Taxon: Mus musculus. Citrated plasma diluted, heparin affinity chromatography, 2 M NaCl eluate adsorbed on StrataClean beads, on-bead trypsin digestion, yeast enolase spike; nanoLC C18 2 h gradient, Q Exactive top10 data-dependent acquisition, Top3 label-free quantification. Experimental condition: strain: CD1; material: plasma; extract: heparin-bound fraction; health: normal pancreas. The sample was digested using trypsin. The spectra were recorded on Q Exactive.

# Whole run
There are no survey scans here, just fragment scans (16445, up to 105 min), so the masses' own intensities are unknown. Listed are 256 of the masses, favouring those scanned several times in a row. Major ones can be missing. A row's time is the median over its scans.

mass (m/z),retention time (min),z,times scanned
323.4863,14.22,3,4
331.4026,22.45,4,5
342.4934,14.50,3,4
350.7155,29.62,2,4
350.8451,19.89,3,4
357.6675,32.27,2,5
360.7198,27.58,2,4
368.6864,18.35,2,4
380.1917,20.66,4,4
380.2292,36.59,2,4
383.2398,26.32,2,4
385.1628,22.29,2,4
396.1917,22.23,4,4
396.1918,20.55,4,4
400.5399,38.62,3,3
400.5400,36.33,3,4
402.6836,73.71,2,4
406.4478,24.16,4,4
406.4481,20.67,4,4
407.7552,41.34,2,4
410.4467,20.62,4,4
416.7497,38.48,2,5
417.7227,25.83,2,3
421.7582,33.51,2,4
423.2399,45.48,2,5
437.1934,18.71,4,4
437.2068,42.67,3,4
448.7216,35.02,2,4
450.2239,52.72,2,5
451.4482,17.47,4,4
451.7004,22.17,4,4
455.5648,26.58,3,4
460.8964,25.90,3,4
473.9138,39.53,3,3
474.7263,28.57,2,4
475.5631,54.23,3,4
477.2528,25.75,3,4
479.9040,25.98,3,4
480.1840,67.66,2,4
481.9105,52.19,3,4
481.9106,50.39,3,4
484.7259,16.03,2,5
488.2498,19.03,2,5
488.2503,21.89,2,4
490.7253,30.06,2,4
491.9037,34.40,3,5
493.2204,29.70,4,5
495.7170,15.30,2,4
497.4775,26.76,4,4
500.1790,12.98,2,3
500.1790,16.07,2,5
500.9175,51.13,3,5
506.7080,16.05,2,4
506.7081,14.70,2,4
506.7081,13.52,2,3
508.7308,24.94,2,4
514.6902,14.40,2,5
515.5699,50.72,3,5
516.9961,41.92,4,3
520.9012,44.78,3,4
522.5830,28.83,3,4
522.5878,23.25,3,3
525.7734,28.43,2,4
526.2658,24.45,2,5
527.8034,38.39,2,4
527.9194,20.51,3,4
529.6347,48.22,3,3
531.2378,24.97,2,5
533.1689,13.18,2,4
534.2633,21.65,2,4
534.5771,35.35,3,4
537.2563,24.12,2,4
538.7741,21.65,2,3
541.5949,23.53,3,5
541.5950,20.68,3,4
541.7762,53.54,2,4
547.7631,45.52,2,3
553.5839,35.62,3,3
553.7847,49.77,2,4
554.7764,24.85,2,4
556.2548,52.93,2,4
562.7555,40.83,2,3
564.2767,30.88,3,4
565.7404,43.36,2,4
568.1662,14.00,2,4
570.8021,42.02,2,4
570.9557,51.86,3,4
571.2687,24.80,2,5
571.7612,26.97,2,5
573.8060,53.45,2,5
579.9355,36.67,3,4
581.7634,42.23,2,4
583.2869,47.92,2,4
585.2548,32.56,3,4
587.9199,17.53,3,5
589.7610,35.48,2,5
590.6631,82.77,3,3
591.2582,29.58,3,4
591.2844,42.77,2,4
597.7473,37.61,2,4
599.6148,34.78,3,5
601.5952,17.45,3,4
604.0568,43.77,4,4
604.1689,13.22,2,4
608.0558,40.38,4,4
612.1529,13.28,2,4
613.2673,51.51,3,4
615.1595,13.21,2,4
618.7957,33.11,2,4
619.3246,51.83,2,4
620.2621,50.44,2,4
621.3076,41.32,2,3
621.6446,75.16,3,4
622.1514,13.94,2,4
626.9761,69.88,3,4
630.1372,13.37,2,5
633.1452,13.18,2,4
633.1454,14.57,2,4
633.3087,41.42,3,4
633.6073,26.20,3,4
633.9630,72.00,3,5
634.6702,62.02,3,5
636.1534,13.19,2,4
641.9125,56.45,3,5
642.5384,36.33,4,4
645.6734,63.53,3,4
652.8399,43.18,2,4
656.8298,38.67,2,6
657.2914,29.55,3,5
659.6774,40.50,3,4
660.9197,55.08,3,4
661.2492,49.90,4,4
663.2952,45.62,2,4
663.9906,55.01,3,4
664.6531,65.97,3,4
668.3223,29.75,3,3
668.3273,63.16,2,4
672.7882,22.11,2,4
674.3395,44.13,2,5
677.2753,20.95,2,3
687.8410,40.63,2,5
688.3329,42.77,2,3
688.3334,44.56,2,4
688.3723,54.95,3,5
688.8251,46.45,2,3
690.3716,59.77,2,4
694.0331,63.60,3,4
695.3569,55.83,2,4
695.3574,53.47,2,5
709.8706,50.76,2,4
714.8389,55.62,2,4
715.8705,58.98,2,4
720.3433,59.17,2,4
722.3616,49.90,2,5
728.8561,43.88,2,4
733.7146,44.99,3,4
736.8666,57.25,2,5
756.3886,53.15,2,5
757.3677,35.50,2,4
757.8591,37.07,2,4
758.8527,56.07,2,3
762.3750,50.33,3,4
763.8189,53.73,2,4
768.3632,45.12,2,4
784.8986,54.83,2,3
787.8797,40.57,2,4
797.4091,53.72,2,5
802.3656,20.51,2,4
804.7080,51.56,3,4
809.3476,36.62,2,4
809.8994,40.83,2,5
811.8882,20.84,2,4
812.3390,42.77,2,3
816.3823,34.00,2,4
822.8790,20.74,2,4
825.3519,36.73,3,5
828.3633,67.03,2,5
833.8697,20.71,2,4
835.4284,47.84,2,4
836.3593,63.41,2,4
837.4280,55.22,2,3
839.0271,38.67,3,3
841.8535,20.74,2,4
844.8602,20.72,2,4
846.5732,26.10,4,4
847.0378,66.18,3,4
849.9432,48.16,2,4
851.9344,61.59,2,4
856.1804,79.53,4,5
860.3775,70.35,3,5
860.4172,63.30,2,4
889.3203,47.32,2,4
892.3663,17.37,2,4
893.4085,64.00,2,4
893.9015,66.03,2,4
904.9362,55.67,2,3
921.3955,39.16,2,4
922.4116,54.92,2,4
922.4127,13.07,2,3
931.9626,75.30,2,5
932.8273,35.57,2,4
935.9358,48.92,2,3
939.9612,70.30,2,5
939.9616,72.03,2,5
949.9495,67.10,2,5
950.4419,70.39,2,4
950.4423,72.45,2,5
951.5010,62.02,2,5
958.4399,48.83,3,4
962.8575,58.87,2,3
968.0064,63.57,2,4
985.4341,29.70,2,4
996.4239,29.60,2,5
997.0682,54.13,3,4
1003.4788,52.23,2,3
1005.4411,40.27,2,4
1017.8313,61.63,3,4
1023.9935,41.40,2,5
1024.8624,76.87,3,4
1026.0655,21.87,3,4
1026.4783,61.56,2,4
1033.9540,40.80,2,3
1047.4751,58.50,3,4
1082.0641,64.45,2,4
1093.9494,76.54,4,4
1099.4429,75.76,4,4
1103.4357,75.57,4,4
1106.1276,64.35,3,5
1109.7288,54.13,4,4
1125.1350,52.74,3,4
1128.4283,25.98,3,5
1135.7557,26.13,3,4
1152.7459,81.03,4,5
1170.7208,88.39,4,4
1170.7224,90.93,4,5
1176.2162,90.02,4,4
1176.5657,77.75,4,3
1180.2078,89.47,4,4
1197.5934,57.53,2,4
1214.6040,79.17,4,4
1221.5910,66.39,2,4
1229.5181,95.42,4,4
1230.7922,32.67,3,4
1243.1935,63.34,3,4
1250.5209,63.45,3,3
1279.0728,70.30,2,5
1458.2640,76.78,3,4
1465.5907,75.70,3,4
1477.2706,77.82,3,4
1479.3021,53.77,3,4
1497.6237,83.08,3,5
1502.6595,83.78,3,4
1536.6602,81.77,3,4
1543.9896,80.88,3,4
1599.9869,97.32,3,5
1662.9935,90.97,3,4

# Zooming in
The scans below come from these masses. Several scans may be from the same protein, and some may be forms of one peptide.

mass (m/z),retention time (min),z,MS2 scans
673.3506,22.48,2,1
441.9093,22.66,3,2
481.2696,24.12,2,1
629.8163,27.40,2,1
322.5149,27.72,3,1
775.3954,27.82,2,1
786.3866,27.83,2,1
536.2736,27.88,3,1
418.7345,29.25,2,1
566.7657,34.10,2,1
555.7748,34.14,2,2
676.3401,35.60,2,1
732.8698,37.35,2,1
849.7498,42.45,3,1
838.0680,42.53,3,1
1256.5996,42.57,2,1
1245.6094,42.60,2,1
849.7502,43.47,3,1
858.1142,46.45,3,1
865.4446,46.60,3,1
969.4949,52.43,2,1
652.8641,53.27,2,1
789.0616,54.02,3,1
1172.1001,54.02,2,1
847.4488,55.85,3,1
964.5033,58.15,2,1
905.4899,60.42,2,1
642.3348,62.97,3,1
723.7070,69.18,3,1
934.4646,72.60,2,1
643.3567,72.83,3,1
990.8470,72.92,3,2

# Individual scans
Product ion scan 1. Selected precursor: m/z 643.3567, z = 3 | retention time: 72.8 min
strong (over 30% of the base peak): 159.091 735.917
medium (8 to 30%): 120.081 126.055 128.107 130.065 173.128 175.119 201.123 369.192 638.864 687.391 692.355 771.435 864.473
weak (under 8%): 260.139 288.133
Match: VTWAPPPSIELTNLLVR plus a sodium ion in place of a proton (+21.982 Da), site not determined - 40%; else something unlisted - 60%
From: Fibronectin (Fn1, P11276), if the peptide is right
Fragment matches: 159.091 is immonium W | 173.128 is a2 | 175.119 is y1 | 201.123 is b2 | 260.139 is TW-CO internal | 288.133 is TW internal | 369.192 is b3-H2O | 638.864 is y11 2+ | 687.391 is y12 2+ | 735.917 is y13 2+ | 771.435 is y14 2+ | 864.473 is y15 2+

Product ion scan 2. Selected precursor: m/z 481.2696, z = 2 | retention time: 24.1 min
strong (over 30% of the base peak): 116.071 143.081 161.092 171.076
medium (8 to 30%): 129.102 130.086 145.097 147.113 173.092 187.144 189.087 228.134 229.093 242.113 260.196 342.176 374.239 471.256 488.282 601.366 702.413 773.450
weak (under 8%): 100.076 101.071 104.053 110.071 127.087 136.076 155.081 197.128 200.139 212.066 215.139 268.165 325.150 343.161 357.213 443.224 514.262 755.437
Match: STATINNIK - 99%
From: Fibronectin (Fn1, P11276)
Fragment matches: 129.102 is y1-H2O | 130.086 is y1-NH3 | 145.097 is TA-CO internal | 147.113 is y1 | 155.081 is TA-H2O internal | 161.092 is a2 | 171.076 is b2-H2O | 173.092 is TA internal | 187.144 is TI-CO internal | 189.087 is b2 | 197.128 is TI-H2O internal | 200.139 is IN-CO internal | 215.139 is TI internal | 228.134 is IN internal | 229.093 is NN internal | 242.113 is b3-H2O | 260.196 is y2 | 342.176 is INN internal | 343.161 is b4-H2O | 357.213 is y3-NH3 | 374.239 is y3 | 443.224 is TINN internal | 471.256 is y4-NH3 | 488.282 is y4 | 601.366 is y5 | 702.413 is y6 | 755.437 is y7-H2O | 773.450 is y7

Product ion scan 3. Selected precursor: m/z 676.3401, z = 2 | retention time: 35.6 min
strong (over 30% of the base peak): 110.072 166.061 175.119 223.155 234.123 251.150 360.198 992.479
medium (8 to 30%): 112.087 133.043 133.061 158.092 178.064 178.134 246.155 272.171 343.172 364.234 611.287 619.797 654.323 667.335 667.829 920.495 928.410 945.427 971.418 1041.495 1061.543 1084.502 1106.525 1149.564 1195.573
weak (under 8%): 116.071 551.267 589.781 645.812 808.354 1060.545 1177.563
Match: IHLYTLNDNAR and a sodium ion in place of a proton (+21.982 Da), position not fixed by the fragments - 90%
From: Fibronectin (Fn1, P11276)
Fragment matches: 110.072 is immonium H | 112.087 is immonium R-NH3 | 158.092 is y1-NH3 | 175.119 is y1 | 223.155 is a2 | 246.155 is y2 | 251.150 is b2 | 343.172 is y3-NH3 | 360.198 is y3 | 364.234 is b3 | 551.267 is y9 2+ | 611.287 is y10-NH3 2+ | 619.797 is y10 2+ | 667.335 is precursor-H2O 2+ | 667.829 is precursor-NH3 2+ | 808.354 is y7-NH3 | 971.418 is y8-NH3 | 992.479 is b8 | 1084.502 is y9-NH3 | 1106.525 is b9 | 1149.564 is a10 | 1177.563 is b10

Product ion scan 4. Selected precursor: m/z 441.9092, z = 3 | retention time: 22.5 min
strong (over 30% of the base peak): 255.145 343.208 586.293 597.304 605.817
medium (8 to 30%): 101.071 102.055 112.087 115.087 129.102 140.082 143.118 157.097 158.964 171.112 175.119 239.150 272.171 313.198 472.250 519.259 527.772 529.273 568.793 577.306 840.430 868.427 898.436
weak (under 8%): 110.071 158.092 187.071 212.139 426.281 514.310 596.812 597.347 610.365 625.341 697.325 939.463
Match: LGVRPSQGGEAPR - 99%
From: Fibronectin (Fn1, P11276)
Fragment matches: 101.071 is immonium Q | 102.055 is immonium E | 112.087 is immonium R-NH3 | 129.102 is GV-CO internal | 143.118 is a2 | 157.097 is GV internal | 158.092 is y1-NH3 | 171.112 is b2 | 175.119 is y1 | 187.071 is GE internal | 255.145 is y2-NH3 | 272.171 is y2 | 313.198 is GVR internal | 343.208 is y3 | 426.281 is b4 | 472.250 is y4 | 519.259 is y10-NH3 2+ | 527.772 is y10 2+ | 529.273 is y5 | 568.793 is y11-NH3 2+ | 577.306 is y11 2+ | 586.293 is y6 | 596.812 is y12-H2O 2+ | 597.304 is y12-NH3 2+ | 605.817 is y12 2+ | 610.365 is b6 | 697.325 is y7-NH3 | 898.436 is y9

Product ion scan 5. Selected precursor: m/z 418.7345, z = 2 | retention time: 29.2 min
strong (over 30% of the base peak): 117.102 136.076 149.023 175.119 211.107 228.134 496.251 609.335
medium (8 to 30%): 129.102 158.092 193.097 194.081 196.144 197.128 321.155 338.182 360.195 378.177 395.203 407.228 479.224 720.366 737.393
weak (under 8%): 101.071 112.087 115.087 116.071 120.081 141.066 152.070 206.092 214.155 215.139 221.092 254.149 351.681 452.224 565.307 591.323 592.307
Match: VQLTGYR - 99%
From: Fibronectin (Fn1, P11276)
Fragment matches: 101.071 is immonium Q | 112.087 is immonium R-NH3 | 136.076 is immonium Y | 158.092 is y1-NH3 | 175.119 is y1 | 193.097 is GY-CO internal | 197.128 is LT-H2O internal | 211.107 is b2-NH3 | 215.139 is LT internal | 221.092 is GY internal | 228.134 is b2 | 321.155 is y2-NH3 | 338.182 is y2 | 360.195 is y6-H2O 2+ | 378.177 is y3-NH3 | 395.203 is y3 | 479.224 is y4-NH3 | 496.251 is y4 | 591.323 is y5-H2O | 592.307 is y5-NH3 | 609.335 is y5 | 720.366 is y6-NH3 | 737.393 is y6

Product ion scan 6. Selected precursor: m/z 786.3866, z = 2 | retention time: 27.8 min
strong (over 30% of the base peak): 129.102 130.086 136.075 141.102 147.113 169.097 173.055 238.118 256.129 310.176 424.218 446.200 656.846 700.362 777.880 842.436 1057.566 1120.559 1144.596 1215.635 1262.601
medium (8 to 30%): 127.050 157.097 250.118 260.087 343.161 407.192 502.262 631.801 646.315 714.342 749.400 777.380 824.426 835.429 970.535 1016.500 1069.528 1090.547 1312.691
Match: not identified

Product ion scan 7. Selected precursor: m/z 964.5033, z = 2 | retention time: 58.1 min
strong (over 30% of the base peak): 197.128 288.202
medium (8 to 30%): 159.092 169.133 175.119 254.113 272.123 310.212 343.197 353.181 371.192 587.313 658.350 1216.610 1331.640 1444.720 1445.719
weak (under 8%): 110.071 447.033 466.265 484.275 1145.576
Match: SSPVIIDASTAIDAPSN(+0.98)LR - 99%
From: Fibronectin (Fn1, P11276)
Fragment matches: 169.133 is PV-CO internal | 175.119 is y1 | 197.128 is PV internal | 254.113 is b3-H2O | 272.123 is b3 | 288.202 is y2 | 310.212 is PVI internal | 343.197 is a4 | 353.181 is b4-H2O | 371.192 is b4 | 466.265 is b5-H2O | 484.275 is b5 | 587.313 is y5 | 658.350 is y6 | 1145.576 is y11 | 1216.610 is y12 | 1331.640 is y13 | 1444.720 is y14 | 1445.719 is y14 M+1

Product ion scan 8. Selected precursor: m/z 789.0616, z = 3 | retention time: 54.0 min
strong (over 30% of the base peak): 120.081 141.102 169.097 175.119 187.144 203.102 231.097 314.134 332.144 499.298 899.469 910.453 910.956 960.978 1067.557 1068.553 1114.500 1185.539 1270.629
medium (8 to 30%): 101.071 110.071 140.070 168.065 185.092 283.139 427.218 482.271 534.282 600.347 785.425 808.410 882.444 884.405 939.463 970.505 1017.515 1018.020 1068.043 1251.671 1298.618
Match: TETITGFQVDAIPANGQTPVQR, carrying a sodium ion in place of a proton (+21.982 Da) at an undetermined site - 90%
From: Fibronectin (Fn1, P11276)
Fragment matches: 101.071 is immonium Q | 120.081 is immonium F | 141.102 is PA-CO internal | 169.097 is PA internal | 175.119 is y1 | 203.102 is a2 | 231.097 is b2 | 283.139 is PAN internal | 314.134 is b3-H2O | 332.144 is b3 | 427.218 is b4-H2O | 482.271 is y4-NH3 | 499.298 is y4 | 534.282 is y10 2+ | 600.347 is y5 | 785.425 is y7 | 808.410 is y15 2+ | 882.444 is y8-NH3 | 899.469 is y8 | 910.453 is y17 2+ | 910.956 is y17 2+ M+1 | 960.978 is y18 2+ | 970.505 is y9 | 1017.515 is y19 2+ | 1018.020 is y19 2+ M+1 | 1067.557 is y10 | 1068.043 is y20 2+ | 1068.553 is y10 M+1 | 1114.500 is b10 | 1185.539 is b11 | 1251.671 is y12 | 1270.629 is a12 | 1298.618 is b12

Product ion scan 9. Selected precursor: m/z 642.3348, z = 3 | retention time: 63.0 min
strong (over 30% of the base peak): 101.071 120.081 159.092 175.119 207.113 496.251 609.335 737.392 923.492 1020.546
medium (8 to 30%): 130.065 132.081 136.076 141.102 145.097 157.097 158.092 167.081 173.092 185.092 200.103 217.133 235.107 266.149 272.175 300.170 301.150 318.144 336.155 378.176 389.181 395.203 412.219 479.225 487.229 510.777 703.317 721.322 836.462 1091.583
Relative to scan 5, the neutral mass is about 1088.53 Da heavier. Recurring here: scan 5's y1, y3, y4, y5 and y6.
Match: SFTAQWIAPSVQLTGYR - 99%
From: Fibronectin (Fn1, P11276)
Fragment matches: 101.071 is immonium Q | 120.081 is immonium F | 136.076 is immonium Y | 145.097 is TA-CO internal | 157.097 is PS-CO internal | 158.092 is y1-NH3 | 159.092 is immonium W | 167.081 is PS-H2O internal | 173.092 is TA internal | 175.119 is y1 | 185.092 is PS internal | 200.103 is AQ internal | 207.113 is a2 | 235.107 is b2 | 272.175 is WI-CO internal | 300.170 is WI internal | 301.150 is TAQ internal | 318.144 is b3-H2O | 336.155 is b3 | 378.176 is y3-NH3 | 389.181 is b4-H2O | 395.203 is y3 | 412.219 is PSVQ internal | 479.225 is y4-NH3 | 487.229 is TAQW internal | 496.251 is y4 | 510.777 is y9 2+ | 609.335 is y5 | 703.317 is b6-H2O | 721.322 is b6 | 737.392 is y6 | 836.462 is y7 | 923.492 is y8 | 1020.546 is y9 | 1091.583 is y10

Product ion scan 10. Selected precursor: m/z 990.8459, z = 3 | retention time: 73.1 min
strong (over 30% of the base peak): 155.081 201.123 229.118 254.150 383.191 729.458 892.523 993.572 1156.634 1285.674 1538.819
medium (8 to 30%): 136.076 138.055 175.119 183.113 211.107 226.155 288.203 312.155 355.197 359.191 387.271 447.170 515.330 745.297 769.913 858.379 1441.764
Match: EVTSDSGSIVVSGLTPGVEYTYTIQVLR - 90%
From: Fibronectin (Fn1, P11276)
Fragment matches: 136.076 is immonium Y | 155.081 is PG internal | 175.119 is y1 | 201.123 is a2 | 211.107 is b2-H2O | 229.118 is b2 | 254.150 is PGV internal | 288.203 is y2 | 312.155 is b3-H2O | 355.197 is TPGV internal | 359.191 is SGLT internal | 383.191 is PGVE internal | 387.271 is y3 | 515.330 is y4 | 729.458 is y6 | 745.297 is b8-H2O | 769.913 is y13 2+ | 858.379 is b9-H2O | 892.523 is y7 | 993.572 is y8 | 1156.634 is y9 | 1285.674 is y10 | 1441.764 is y12 | 1538.819 is y13

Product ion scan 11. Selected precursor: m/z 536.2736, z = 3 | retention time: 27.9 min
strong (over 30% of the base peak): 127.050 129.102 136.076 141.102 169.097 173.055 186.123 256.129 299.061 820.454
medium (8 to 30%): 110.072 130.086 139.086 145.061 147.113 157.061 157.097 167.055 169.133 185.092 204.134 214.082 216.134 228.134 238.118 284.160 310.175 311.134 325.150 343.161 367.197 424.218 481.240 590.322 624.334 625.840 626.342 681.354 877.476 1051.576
Match: GDSPASSK(+57.02)PVSINYK - 70%; else something unlisted - 30%
From: Fibronectin (Fn1, P11276), if the peptide is right
Fragment matches: 129.102 is y1-H2O | 130.086 is y1-NH3 | 136.076 is immonium Y | 145.061 is a2 | 147.113 is y1 | 173.055 is b2 | 238.118 is SPA-H2O internal | 256.129 is SPA internal | 284.160 is PVS internal | 310.175 is y2 | 343.161 is SPAS internal | 424.218 is y3 | 590.322 is y10 2+ | 624.334 is y5 | 625.840 is y11 2+ | 626.342 is y11 2+ M+1 | 820.454 is y7

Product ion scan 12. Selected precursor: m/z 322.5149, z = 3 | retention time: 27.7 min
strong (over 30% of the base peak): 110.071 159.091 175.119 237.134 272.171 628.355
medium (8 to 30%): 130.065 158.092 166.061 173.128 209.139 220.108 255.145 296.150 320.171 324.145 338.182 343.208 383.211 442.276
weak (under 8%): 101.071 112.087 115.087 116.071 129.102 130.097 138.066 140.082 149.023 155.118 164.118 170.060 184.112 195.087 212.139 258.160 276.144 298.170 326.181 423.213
Match: TVHWVAPR - 99%
From: Fibronectin (Fn1, P11276)
Fragment matches: 110.071 is immonium H | 112.087 is immonium R-NH3 | 158.092 is y1-NH3 | 159.091 is immonium W | 173.128 is a2 | 175.119 is y1 | 209.139 is VH-CO internal | 237.134 is VH internal | 255.145 is y2-NH3 | 272.171 is y2 | 296.150 is HW-CO internal | 320.171 is b3-H2O | 324.145 is HW internal | 326.181 is y3-NH3 | 338.182 is b3 | 343.208 is y3 | 383.211 is y6 2+ | 423.213 is VHW internal | 442.276 is y4 | 628.355 is y5

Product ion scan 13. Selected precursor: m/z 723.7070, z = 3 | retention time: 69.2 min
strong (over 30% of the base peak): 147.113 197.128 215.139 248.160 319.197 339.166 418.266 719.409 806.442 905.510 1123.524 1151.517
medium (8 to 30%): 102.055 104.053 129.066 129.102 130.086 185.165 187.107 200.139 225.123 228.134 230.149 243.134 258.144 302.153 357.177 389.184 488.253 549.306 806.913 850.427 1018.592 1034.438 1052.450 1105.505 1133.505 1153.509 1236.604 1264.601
Match: EINLSPDSSSVIVSGLMVATK + a sodium ion in place of a proton (+21.982 Da) (site open) - 90%
From: Fibronectin (Fn1, P11276)
Fragment matches: 102.055 is a1 | 104.053 is immonium M | 129.102 is y1-H2O | 130.086 is y1-NH3 | 147.113 is y1 | 187.107 is SV internal | 200.139 is IN-CO internal | 215.139 is a2 | 225.123 is b2-H2O | 228.134 is IN internal | 230.149 is y2-H2O | 243.134 is b2 | 248.160 is y2 | 258.144 is SGL internal | 302.153 is GLM internal | 319.197 is y3 | 339.166 is b3-H2O | 357.177 is b3 | 389.184 is SGLM internal | 418.266 is y4 | 549.306 is y5 | 719.409 is y7 | 806.442 is y8 | 806.913 is y16 2+ | 850.427 is y17 2+ | 905.510 is y9 | 1018.592 is y10 | 1034.438 is b10-H2O | 1052.450 is b10 | 1123.524 is a11 | 1133.505 is b11-H2O | 1151.517 is b11 | 1236.604 is a12 | 1264.601 is b12

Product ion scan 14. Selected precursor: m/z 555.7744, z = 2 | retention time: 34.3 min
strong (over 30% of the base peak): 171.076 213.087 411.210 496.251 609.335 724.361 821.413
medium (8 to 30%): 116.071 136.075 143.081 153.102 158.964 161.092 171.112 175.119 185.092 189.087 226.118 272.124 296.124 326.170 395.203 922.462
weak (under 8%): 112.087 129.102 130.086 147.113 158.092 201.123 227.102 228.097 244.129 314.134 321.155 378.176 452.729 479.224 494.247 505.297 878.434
Match: STTPDITGYR - 99%
From: Fibronectin (Fn1, P11276)
Fragment matches: 112.087 is immonium R-NH3 | 136.075 is immonium Y | 158.092 is y1-NH3 | 161.092 is a2 | 171.076 is b2-H2O | 175.119 is y1 | 185.092 is PD-CO internal | 189.087 is b2 | 213.087 is PD internal | 272.124 is b3-H2O | 296.124 is TPD-H2O internal | 314.134 is TPD internal | 321.155 is y2-NH3 | 326.170 is PDI internal | 378.176 is y3-NH3 | 395.203 is y3 | 411.210 is y7 2+ | 452.729 is y8-H2O 2+ | 479.224 is y4-NH3 | 496.251 is y4 | 609.335 is y5 | 724.361 is y6 | 821.413 is y7 | 922.462 is y8

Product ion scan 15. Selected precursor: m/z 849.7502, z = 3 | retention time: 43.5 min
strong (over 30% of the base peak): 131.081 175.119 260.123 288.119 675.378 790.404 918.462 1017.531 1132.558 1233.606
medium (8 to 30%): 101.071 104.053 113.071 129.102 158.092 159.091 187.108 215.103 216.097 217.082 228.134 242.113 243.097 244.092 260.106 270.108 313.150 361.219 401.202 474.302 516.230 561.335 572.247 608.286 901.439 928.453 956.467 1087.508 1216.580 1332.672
Match: (+57.02)-TEIDKPSQMQVTDVQDNSISVR - 70%; else something unlisted - 30%
From: Fibronectin (Fn1, P11276), if the peptide is right
Fragment matches: 101.071 is immonium Q | 104.053 is immonium M | 131.081 is a1 | 158.092 is y1-NH3 | 175.119 is y1 | 187.108 is SV internal | 215.103 is DV internal | 216.097 is SQ internal | 217.082 is TD internal | 228.134 is QV internal | 244.092 is QD internal | 260.106 is QM internal | 260.123 is a2 | 270.108 is b2-H2O | 288.119 is b2 | 313.150 is PSQ internal | 361.219 is y3 | 401.202 is b3 | 474.302 is y4 | 516.230 is b4 | 561.335 is y5 | 572.247 is PSQMQ internal | 608.286 is b10 2+ | 675.378 is y6 | 790.404 is y7 | 901.439 is y8-NH3 | 918.462 is y8 | 956.467 is b8 | 1017.531 is y9 | 1087.508 is b9 | 1132.558 is y10 | 1216.580 is y11-NH3 | 1233.606 is y11 | 1332.672 is y12

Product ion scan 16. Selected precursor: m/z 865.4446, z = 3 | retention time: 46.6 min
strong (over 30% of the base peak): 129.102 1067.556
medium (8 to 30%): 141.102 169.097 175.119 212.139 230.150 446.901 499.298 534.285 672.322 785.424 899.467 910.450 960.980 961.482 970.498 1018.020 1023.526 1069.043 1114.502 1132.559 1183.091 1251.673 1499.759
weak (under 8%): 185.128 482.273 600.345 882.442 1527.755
Compared with scan 8, this peptide measures about 229.15 Da heavier. Shared peaks include scan 8's y7, y8, y9, y10, y10 2+, y12, y17 2+ and y18 2+. Shifted by that mass: scan 8's b12 to 1527.755 (b14 here).
Match: TKTETITGFQVDAIPANGQTPVQR, carrying a sodium ion in place of a proton (+21.982 Da) at an undetermined site - 90%
From: Fibronectin (Fn1, P11276)
Fragment matches: 141.102 is PA-CO internal | 169.097 is PA internal | 175.119 is y1 | 185.128 is AI internal | 212.139 is b2-H2O | 230.150 is b2 | 482.273 is y4-NH3 | 499.298 is y4 | 534.285 is y10 2+ | 600.345 is y5 | 672.322 is b12 2+ | 785.424 is y7 | 882.442 is y8-NH3 | 899.467 is y8 | 910.450 is y17 2+ | 960.980 is y18 2+ | 961.482 is b9-H2O | 970.498 is y9 | 1067.556 is y10 | 1132.559 is y21 2+ | 1183.091 is y22 2+ | 1251.673 is y12 | 1499.759 is a14 | 1527.755 is b14

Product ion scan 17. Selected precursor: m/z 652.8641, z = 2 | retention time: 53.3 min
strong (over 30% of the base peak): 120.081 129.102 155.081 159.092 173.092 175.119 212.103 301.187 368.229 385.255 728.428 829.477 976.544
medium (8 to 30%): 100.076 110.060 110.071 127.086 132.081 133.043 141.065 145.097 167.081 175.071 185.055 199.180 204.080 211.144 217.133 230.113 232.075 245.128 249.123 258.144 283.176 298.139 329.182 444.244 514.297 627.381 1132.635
Match: ATGVFTTLQ(+0.98)PLR - 99%
From: Fibronectin (Fn1, P11276)
Fragment matches: 120.081 is immonium F | 145.097 is a2 | 155.081 is b2-H2O | 173.092 is b2 | 175.119 is y1 | 211.144 is PL internal | 212.103 is b3-H2O | 230.113 is b3 | 249.123 is FT internal | 258.144 is TGV internal | 301.187 is a4 | 329.182 is b4 | 368.229 is y3-NH3 | 385.255 is y3 | 514.297 is y4 | 627.381 is y5 | 728.428 is y6 | 829.477 is y7 | 976.544 is y8 | 1132.635 is y10

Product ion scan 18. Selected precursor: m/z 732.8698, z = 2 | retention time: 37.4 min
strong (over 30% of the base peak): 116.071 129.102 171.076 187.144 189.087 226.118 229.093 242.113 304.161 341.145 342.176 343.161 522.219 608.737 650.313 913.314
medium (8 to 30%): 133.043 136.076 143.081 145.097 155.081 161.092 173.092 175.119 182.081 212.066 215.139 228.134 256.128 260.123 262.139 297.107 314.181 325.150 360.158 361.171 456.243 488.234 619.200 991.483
Relative to scan 2, this peptide measures about 503.20 Da heavier. The peaks in common include scan 2's b2. Moved by the same mass: that scan's y1 to 650.313 (y6 here), y4 to 991.483 (y9 here).
Match: STATINNIKPGADY - 99%
From: Fibronectin (Fn1, P11276)
Fragment matches: 136.076 is immonium Y | 145.097 is TA-CO internal | 155.081 is PG internal | 161.092 is a2 | 171.076 is b2-H2O | 173.092 is TA internal | 182.081 is y1 | 187.144 is TI-CO internal | 189.087 is b2 | 215.139 is TI internal | 226.118 is PGA internal | 228.134 is IN internal | 229.093 is NN internal | 242.113 is b3-H2O | 260.123 is b3 | 297.107 is y2 | 341.145 is PGAD internal | 342.176 is INN internal | 343.161 is b4-H2O | 361.171 is b4 | 456.243 is b5-H2O | 522.219 is y5 | 650.313 is y6 | 991.483 is y9

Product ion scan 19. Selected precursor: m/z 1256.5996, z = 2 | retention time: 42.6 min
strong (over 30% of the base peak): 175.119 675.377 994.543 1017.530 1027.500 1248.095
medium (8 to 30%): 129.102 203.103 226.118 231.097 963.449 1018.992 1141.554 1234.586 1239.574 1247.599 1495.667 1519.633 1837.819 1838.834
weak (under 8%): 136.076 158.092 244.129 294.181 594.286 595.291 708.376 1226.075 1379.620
Match: no confident match

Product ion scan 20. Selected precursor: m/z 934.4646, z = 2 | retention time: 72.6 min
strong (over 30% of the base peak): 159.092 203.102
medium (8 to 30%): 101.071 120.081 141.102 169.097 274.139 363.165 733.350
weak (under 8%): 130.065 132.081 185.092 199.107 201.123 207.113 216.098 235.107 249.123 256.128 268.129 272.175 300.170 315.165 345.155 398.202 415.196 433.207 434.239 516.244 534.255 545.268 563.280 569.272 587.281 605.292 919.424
Match: FSQVTPTSFTAQWIAPS - 90%
From: Fibronectin (Fn1, P11276)
Fragment matches: 101.071 is immonium Q | 120.081 is immonium F | 141.102 is AP-CO internal | 159.092 is immonium W | 169.097 is AP internal | 185.092 is y2-H2O | 199.107 is TP internal | 201.123 is VT internal | 203.102 is y2 | 207.113 is a2 | 216.098 is SQ internal | 235.107 is b2 | 249.123 is FT internal | 256.128 is y3-H2O | 272.175 is WI-CO internal | 274.139 is y3 | 300.170 is WI internal | 315.165 is SQV internal | 345.155 is b3-H2O | 363.165 is b3 | 433.207 is PTSF internal | 534.255 is PTSFT internal | 545.268 is b5-H2O | 563.280 is b5 | 605.292 is PTSFTA internal

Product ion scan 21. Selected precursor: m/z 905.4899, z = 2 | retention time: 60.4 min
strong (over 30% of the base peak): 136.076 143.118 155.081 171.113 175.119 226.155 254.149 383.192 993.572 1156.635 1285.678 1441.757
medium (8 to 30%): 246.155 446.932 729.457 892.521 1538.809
Relative to scan 10, this peptide measures about 1160.55 Da lighter. Shared peaks include scan 10's y1, y6, y7, y8, y9, y10, y12 and y13.
Match: GLTPGVEYTYTIQVLR - 99%
From: Fibronectin (Fn1, P11276)
Fragment matches: 136.076 is immonium Y | 143.118 is a2 | 155.081 is PG internal | 171.113 is b2 | 175.119 is y1 | 254.149 is b3-H2O | 383.192 is PGVE internal | 729.457 is y6 | 892.521 is y7 | 993.572 is y8 | 1156.635 is y9 | 1285.678 is y10 | 1441.757 is y12 | 1538.809 is y13

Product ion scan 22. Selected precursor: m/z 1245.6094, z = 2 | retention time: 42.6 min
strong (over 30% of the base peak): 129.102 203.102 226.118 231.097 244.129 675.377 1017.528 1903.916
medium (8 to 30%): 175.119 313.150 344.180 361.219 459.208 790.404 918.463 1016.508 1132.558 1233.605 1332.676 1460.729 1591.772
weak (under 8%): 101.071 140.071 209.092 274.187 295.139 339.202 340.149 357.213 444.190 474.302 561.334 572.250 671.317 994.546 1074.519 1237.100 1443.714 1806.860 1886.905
Match: TEIDKPSQMQVTDVQDNSISVR - 99%
From: Fibronectin (Fn1, P11276)
Fragment matches: 101.071 is immonium Q | 175.119 is y1 | 203.102 is a2 | 231.097 is b2 | 244.129 is DK internal | 274.187 is y2 | 295.139 is PSQ-H2O internal | 313.150 is PSQ internal | 344.180 is b3 | 357.213 is IDK internal | 361.219 is y3 | 444.190 is PSQM internal | 459.208 is b4 | 474.302 is y4 | 561.334 is y5 | 572.250 is PSQMQ internal | 671.317 is b12-NH3 2+ | 675.377 is y6 | 790.404 is y7 | 918.463 is y8 | 1016.508 is y18 2+ | 1017.528 is y9 | 1132.558 is y10 | 1233.605 is y11 | 1237.100 is precursor-NH3 2+ | 1332.676 is y12 | 1443.714 is y13-NH3 | 1460.729 is y13 | 1591.772 is y14 | 1806.860 is y16 | 1903.916 is y17

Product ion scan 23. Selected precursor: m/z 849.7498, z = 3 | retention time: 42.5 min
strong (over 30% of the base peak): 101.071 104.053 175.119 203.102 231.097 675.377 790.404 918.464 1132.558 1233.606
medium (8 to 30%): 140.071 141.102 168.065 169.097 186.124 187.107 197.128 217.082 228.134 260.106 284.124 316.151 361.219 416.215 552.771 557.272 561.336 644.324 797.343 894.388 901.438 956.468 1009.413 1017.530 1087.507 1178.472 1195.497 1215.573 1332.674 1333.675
Match: TEIDK(+57.02)PSQMQVTDVQDNSISVR - 45%; else TEID(+57.02)KPSQMQVTDVQDNSISVR - 25%; else something unlisted - 30%
From: Fibronectin (Fn1, P11276), if the peptide is right
Fragment matches (best match): 101.071 is immonium Q | 104.053 is immonium M | 169.097 is SV-H2O internal | 175.119 is y1 | 187.107 is SV internal | 203.102 is a2 | 217.082 is TD internal | 228.134 is QV internal | 231.097 is b2 | 260.106 is QM internal | 316.151 is VTD internal | 361.219 is y3 | 561.336 is y5 | 644.324 is b5 | 675.377 is y6 | 790.404 is y7 | 901.438 is y8-NH3 | 918.464 is y8 | 956.468 is b8 | 1017.530 is y9 | 1087.507 is b9 | 1132.558 is y10 | 1215.573 is b10 | 1233.606 is y11 | 1332.674 is y12 | 1333.675 is y12 M+1

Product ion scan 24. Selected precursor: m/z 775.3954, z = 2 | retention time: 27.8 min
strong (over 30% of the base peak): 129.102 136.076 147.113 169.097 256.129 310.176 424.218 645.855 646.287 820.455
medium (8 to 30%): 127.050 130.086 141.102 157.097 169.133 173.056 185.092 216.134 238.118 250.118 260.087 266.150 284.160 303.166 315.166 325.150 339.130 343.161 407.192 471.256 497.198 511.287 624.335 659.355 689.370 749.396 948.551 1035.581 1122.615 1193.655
Match: GDSPASSKPVSINYK - 99%
From: Fibronectin (Fn1, P11276)
Fragment matches: 129.102 is y1-H2O | 130.086 is y1-NH3 | 136.076 is immonium Y | 141.102 is PA-CO internal | 147.113 is y1 | 157.097 is SP-CO internal | 169.097 is PA internal | 173.056 is b2 | 185.092 is SP internal | 216.134 is SK internal | 238.118 is SPA-H2O internal | 256.129 is SPA internal | 260.087 is b3 | 266.150 is PVS-H2O internal | 284.160 is PVS internal | 303.166 is SSK internal | 310.176 is y2 | 315.166 is SIN internal | 339.130 is b4-H2O | 343.161 is SPAS internal | 407.192 is y3-NH3 | 424.218 is y3 | 471.256 is PASSK internal | 497.198 is b6-H2O | 511.287 is PVSIN internal | 624.335 is y5 | 645.855 is y12 2+ | 689.370 is y13 2+ | 820.455 is y7 | 948.551 is y8 | 1035.581 is y9 | 1122.615 is y10 | 1193.655 is y11

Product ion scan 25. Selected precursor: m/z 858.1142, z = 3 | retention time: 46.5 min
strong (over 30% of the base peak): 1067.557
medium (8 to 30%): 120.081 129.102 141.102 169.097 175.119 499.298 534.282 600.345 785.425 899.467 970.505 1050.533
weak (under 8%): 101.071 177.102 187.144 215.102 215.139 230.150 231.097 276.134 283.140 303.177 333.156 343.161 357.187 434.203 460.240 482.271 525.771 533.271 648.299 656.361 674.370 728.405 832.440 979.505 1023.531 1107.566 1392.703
Relative to scan 16, this peptide measures about 21.99 Da lighter. Shared peaks include that scan's y1, y4, y5, y7, y8, y9, y10 and y10 2+.
Match: TKTETITGFQVDAIPANGQTPVQR - 99%
From: Fibronectin (Fn1, P11276)
Fragment matches: 101.071 is immonium Q | 120.081 is immonium F | 141.102 is PA-CO internal | 169.097 is PA internal | 175.119 is y1 | 187.144 is TI-CO internal | 215.102 is VD internal | 215.139 is TI internal | 230.150 is b2 | 231.097 is TE internal | 276.134 is FQ internal | 283.140 is PAN internal | 303.177 is y2 | 333.156 is GFQ internal | 343.161 is QVD internal | 434.203 is TGFQ internal | 460.240 is b4 | 482.271 is y4-NH3 | 499.298 is y4 | 525.771 is y10-NH3 2+ | 534.282 is y10 2+ | 600.345 is y5 | 656.361 is b6-H2O | 674.370 is b6 | 728.405 is y6 | 785.425 is y7 | 832.440 is b8 | 899.467 is y8 | 970.505 is y9 | 979.505 is b9 | 1050.533 is y10-NH3 | 1067.557 is y10 | 1107.566 is b10 | 1392.703 is b13

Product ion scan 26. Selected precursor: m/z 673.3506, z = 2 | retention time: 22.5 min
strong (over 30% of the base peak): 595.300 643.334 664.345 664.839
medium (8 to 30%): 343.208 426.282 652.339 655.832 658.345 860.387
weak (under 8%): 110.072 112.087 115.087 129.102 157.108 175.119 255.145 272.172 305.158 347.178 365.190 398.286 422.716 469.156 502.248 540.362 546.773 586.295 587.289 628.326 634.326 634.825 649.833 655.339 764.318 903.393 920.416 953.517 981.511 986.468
Match: LGVRPSQGGEAPR with a sodium ion in place of a proton (+21.982 Da); the site is not settled - 40%; else something unlisted - 60%
From: Fibronectin (Fn1, P11276), if the peptide is right
Fragment matches: 112.087 is immonium R-NH3 | 157.108 is y1-H2O | 175.119 is y1 | 255.145 is y2-NH3 | 272.172 is y2 | 343.208 is y3 | 398.286 is a4 | 426.282 is b4 | 502.248 is b10 2+ | 586.295 is b12 2+ | 664.345 is precursor-H2O 2+ | 664.839 is precursor-NH3 2+ | 903.393 is y9-NH3 | 920.416 is y9 | 986.468 is b10-NH3

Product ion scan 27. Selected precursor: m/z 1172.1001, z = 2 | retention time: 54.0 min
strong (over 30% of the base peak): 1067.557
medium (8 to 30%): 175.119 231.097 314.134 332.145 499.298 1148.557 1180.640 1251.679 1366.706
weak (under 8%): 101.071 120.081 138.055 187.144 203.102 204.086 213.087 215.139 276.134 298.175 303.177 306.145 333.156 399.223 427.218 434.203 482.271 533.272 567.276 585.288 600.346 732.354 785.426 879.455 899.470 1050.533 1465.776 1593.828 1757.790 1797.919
Against scan 8, the neutral mass is about 21.98 Da lighter. Recurring here: that scan's b3, y1, y4, y5, y7, y8, y10 and y12.
Match: TETITGFQVDAIPANGQTPVQR - 99%
From: Fibronectin (Fn1, P11276)
Fragment matches: 101.071 is immonium Q | 120.081 is immonium F | 175.119 is y1 | 187.144 is TI-CO internal | 203.102 is a2 | 213.087 is b2-H2O | 215.139 is TI internal | 231.097 is b2 | 276.134 is FQ internal | 298.175 is TPV internal | 303.177 is y2 | 306.145 is TGF internal | 314.134 is b3-H2O | 332.145 is b3 | 333.156 is GFQ internal | 399.223 is VDAI internal | 427.218 is b4-H2O | 434.203 is TGFQ internal | 482.271 is y4-NH3 | 499.298 is y4 | 585.288 is b6-H2O | 600.346 is y5 | 732.354 is b7-H2O | 785.426 is y7 | 899.470 is y8 | 1050.533 is y10-NH3 | 1067.557 is y10 | 1180.640 is y11 | 1251.679 is y12 | 1366.706 is y13 | 1465.776 is y14 | 1593.828 is y15 | 1797.919 is y17

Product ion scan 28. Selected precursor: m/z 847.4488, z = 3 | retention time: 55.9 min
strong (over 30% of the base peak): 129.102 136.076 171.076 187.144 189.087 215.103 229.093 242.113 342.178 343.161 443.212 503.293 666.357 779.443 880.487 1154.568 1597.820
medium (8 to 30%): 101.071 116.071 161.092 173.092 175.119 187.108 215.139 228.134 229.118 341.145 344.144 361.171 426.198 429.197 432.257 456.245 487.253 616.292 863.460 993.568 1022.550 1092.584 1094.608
Relative to scan 18, this peptide measures about 1075.60 Da heavier. Shared peaks include scan 18's b2 and b4. Shifted by that mass: that scan's y5 to 1597.820 (y15 here).
Match: STATINNIKPGADYTITLYAVTGR - 99%
From: Fibronectin (Fn1, P11276)
Fragment matches: 136.076 is immonium Y | 161.092 is a2 | 171.076 is b2-H2O | 173.092 is TA internal | 175.119 is y1 | 187.144 is TI-CO internal | 189.087 is b2 | 215.139 is TI internal | 228.134 is IN internal | 229.093 is NN internal | 242.113 is b3-H2O | 341.145 is PGAD internal | 342.178 is INN internal | 343.161 is b4-H2O | 361.171 is b4 | 432.257 is y4 | 456.245 is b5-H2O | 503.293 is y5 | 666.357 is y6 | 779.443 is y7 | 863.460 is y16 2+ | 880.487 is y8 | 993.568 is y9 | 1597.820 is y15

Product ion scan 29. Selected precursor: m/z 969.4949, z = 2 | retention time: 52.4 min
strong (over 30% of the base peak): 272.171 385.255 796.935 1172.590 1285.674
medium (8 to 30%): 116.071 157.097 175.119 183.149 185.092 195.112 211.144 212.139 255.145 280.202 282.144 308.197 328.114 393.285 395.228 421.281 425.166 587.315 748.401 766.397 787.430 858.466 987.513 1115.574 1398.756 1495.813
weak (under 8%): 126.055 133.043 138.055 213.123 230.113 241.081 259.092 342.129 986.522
Match: EESPPLIGQQ(+0.98)ATVSDIPR - 70%; else EESPPLIGQ(+0.98)QATVSDIPR - 30%
From: Fibronectin (Fn1, P11276)
Fragment matches (best match): 157.097 is SP-CO internal | 175.119 is y1 | 183.149 is PL-CO internal | 185.092 is SP internal | 195.112 is PP internal | 211.144 is PL internal | 241.081 is b2-H2O | 255.145 is y2-NH3 | 259.092 is b2 | 272.171 is y2 | 282.144 is SPP internal | 308.197 is PPL internal | 328.114 is b3-H2O | 385.255 is y3 | 395.228 is SPPL internal | 421.281 is PPLI internal | 425.166 is b4-H2O | 587.315 is y5 | 766.397 is b7 | 787.430 is y7 | 796.935 is y15 2+ | 858.466 is y8 | 987.513 is y9 | 1115.574 is y10 | 1172.590 is y11 | 1285.674 is y12 | 1398.756 is y13 | 1495.813 is y14

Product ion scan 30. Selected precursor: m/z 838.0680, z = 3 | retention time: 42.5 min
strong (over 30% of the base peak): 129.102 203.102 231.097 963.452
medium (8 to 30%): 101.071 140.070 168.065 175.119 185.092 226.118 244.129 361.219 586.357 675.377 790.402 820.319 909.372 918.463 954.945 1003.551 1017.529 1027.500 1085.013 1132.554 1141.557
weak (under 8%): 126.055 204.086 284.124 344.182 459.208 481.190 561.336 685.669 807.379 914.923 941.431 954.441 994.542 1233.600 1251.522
Relative to scan 22, this peptide measures about 21.98 Da heavier. The peaks in common include that scan's b4, y1, y3, y5, y6, y7, y8 and y9. Shifted by that mass, divided by the ion's charge: that scan's y18 2+ to 1027.500.
Match: TEIDKPSQMQVTDVQDNSISVR plus a sodium ion in place of a proton (+21.982 Da), site not determined - 90%
From: Fibronectin (Fn1, P11276)
Fragment matches: 101.071 is immonium Q | 175.119 is y1 | 185.092 is PS internal | 203.102 is a2 | 231.097 is b2 | 244.129 is DK internal | 344.182 is b3 | 361.219 is y3 | 459.208 is b4 | 561.336 is y5 | 675.377 is y6 | 790.402 is y7 | 807.379 is y14 2+ | 914.923 is y16 2+ | 918.463 is y8 | 954.441 is y17-H2O 2+ | 954.945 is y17-NH3 2+ | 963.452 is y17 2+ | 1017.529 is y9 | 1027.500 is y18 2+ | 1085.013 is y19 2+ | 1132.554 is y20-H2O 2+ | 1141.557 is y20 2+

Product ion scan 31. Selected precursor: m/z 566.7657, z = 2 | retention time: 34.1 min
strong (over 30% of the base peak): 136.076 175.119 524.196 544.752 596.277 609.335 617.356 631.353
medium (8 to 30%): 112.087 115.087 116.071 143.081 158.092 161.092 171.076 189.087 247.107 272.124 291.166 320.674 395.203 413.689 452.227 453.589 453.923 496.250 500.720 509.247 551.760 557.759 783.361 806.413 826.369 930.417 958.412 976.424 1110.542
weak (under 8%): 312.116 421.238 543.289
Relative to scan 14, this peptide measures about 21.98 Da heavier. Recurring here: scan 14's b2, y1, y3, y4 and y5.
Match: STTPDITGYR, carrying a sodium ion in place of a proton (+21.982 Da) at an undetermined site - 90%
From: Fibronectin (Fn1, P11276)
Fragment matches: 112.087 is immonium R-NH3 | 136.076 is immonium Y | 158.092 is y1-NH3 | 161.092 is a2 | 171.076 is b2-H2O | 175.119 is y1 | 189.087 is b2 | 272.124 is b3-H2O | 395.203 is y3 | 413.689 is y7-NH3 2+ | 496.250 is y4 | 524.196 is b5 | 557.759 is precursor-H2O 2+ | 609.335 is y5 | 826.369 is y7-NH3 | 930.417 is a9 | 958.412 is b9

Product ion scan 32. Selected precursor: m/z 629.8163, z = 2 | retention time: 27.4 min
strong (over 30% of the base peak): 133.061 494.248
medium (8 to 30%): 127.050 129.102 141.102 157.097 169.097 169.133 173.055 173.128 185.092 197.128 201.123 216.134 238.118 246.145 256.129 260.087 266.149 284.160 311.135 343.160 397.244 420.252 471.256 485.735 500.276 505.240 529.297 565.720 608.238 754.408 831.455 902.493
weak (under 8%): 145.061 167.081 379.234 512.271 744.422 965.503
Relative to scan 24, the neutral mass is about 291.16 Da lighter. Shared peaks include that scan's b2 and b3. Shifted by that mass: scan 24's y3 to 133.061 (y1 here), y7 to 529.297 (y5 here), y9 to 744.422 (y7 here), y10 to 831.455 (y8 here), y11 to 902.493 (y9 here).
Match: GDSPASSKPVSIN - 99%
From: Fibronectin (Fn1, P11276)
Fragment matches: 133.061 is y1 | 145.061 is a2 | 173.055 is b2 | 238.118 is SPA-H2O internal | 246.145 is y2 | 256.129 is SPA internal | 260.087 is b3 | 266.149 is PVS-H2O internal | 284.160 is PVS internal | 343.160 is SPAS internal | 397.244 is PVSI internal | 471.256 is PASSK internal | 500.276 is y10 2+ | 512.271 is y5-NH3 | 529.297 is y5 | 744.422 is y7 | 831.455 is y8 | 902.493 is y9

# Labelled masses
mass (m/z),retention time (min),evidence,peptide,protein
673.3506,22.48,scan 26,"LGVRPSQGGEAPR, carrying a sodium ion in place of a proton (+21.982 Da) at an undetermined site (only a guess)","Fn1, if the peptide is right"
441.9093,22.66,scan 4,LGVRPSQGGEAPR,Fn1
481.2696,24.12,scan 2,STATINNIK,Fn1
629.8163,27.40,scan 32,GDSPASSKPVSIN,Fn1
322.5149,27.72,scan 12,TVHWVAPR,Fn1
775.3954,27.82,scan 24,GDSPASSKPVSINYK,Fn1
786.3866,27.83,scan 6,unknown,-
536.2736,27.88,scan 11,GDSPASSK(+57.02)PVSINYK (uncertain),"Fn1, if the peptide is right"
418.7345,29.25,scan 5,VQLTGYR,Fn1
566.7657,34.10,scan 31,"STTPDITGYR and a sodium ion in place of a proton (+21.982 Da), position not fixed by the fragments",Fn1
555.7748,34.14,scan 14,STTPDITGYR,Fn1
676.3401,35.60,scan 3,"IHLYTLNDNAR plus a sodium ion in place of a proton (+21.982 Da), site not determined",Fn1
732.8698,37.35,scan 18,STATINNIKPGADY,Fn1
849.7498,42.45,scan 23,TEIDK(+57.02)PSQMQVTDVQDNSISVR (only a guess),"Fn1, if the peptide is right"
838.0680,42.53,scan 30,TEIDKPSQMQVTDVQDNSISVR + a sodium ion in place of a proton (+21.982 Da) (site open),Fn1
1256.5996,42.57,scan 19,unknown,-
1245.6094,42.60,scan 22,TEIDKPSQMQVTDVQDNSISVR,Fn1
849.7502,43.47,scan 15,(+57.02)-TEIDKPSQMQVTDVQDNSISVR (uncertain),"Fn1, if the peptide is right"
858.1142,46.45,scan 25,TKTETITGFQVDAIPANGQTPVQR,Fn1
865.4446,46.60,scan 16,TKTETITGFQVDAIPANGQTPVQR with a sodium ion in place of a proton (+21.982 Da); the site is not settled,Fn1
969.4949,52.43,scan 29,EESPPLIGQQ(+0.98)ATVSDIPR (site uncertain),Fn1
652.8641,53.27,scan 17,ATGVFTTLQ(+0.98)PLR,Fn1
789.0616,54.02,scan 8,TETITGFQVDAIPANGQTPVQR with a sodium ion in place of a proton (+21.982 Da) (unlocalised),Fn1
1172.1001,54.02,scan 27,TETITGFQVDAIPANGQTPVQR,Fn1
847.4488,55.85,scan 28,STATINNIKPGADYTITLYAVTGR,Fn1
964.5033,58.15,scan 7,SSPVIIDASTAIDAPSN(+0.98)LR,Fn1
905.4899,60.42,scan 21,GLTPGVEYTYTIQVLR,Fn1
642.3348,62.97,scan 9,SFTAQWIAPSVQLTGYR,Fn1
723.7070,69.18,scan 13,EINLSPDSSSVIVSGLMVATK with a sodium ion in place of a proton (+21.982 Da); the site is not settled,Fn1
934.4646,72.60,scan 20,FSQVTPTSFTAQWIAPS,Fn1
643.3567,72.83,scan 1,"VTWAPPPSIELTNLLVR, carrying a sodium ion in place of a proton (+21.982 Da) at an undetermined site (only a guess)","Fn1, if the peptide is right"
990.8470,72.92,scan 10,EVTSDSGSIVVSGLTPGVEYTYTIQVLR,Fn1

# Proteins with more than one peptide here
- Scans 2, 3, 4, 5, 7, 8, 9, 10, 12, 13, 14, 16, 17, 18, 20, 21, 22, 24, 25, 27, 28, 29, 30, 31 and 32: 21 peptides of Fibronectin (Fn1, P11276). These scans cover residues 1077-1088, 1116-1156, 1197-1206, 1465-1472, 1525-1542, 1591-1651, 1820-1843, 1857-1877, 1926-1949 and 1971-2000 of its 2477 residues. Scans 1, 11, 15, 23 and 26 may belong here too.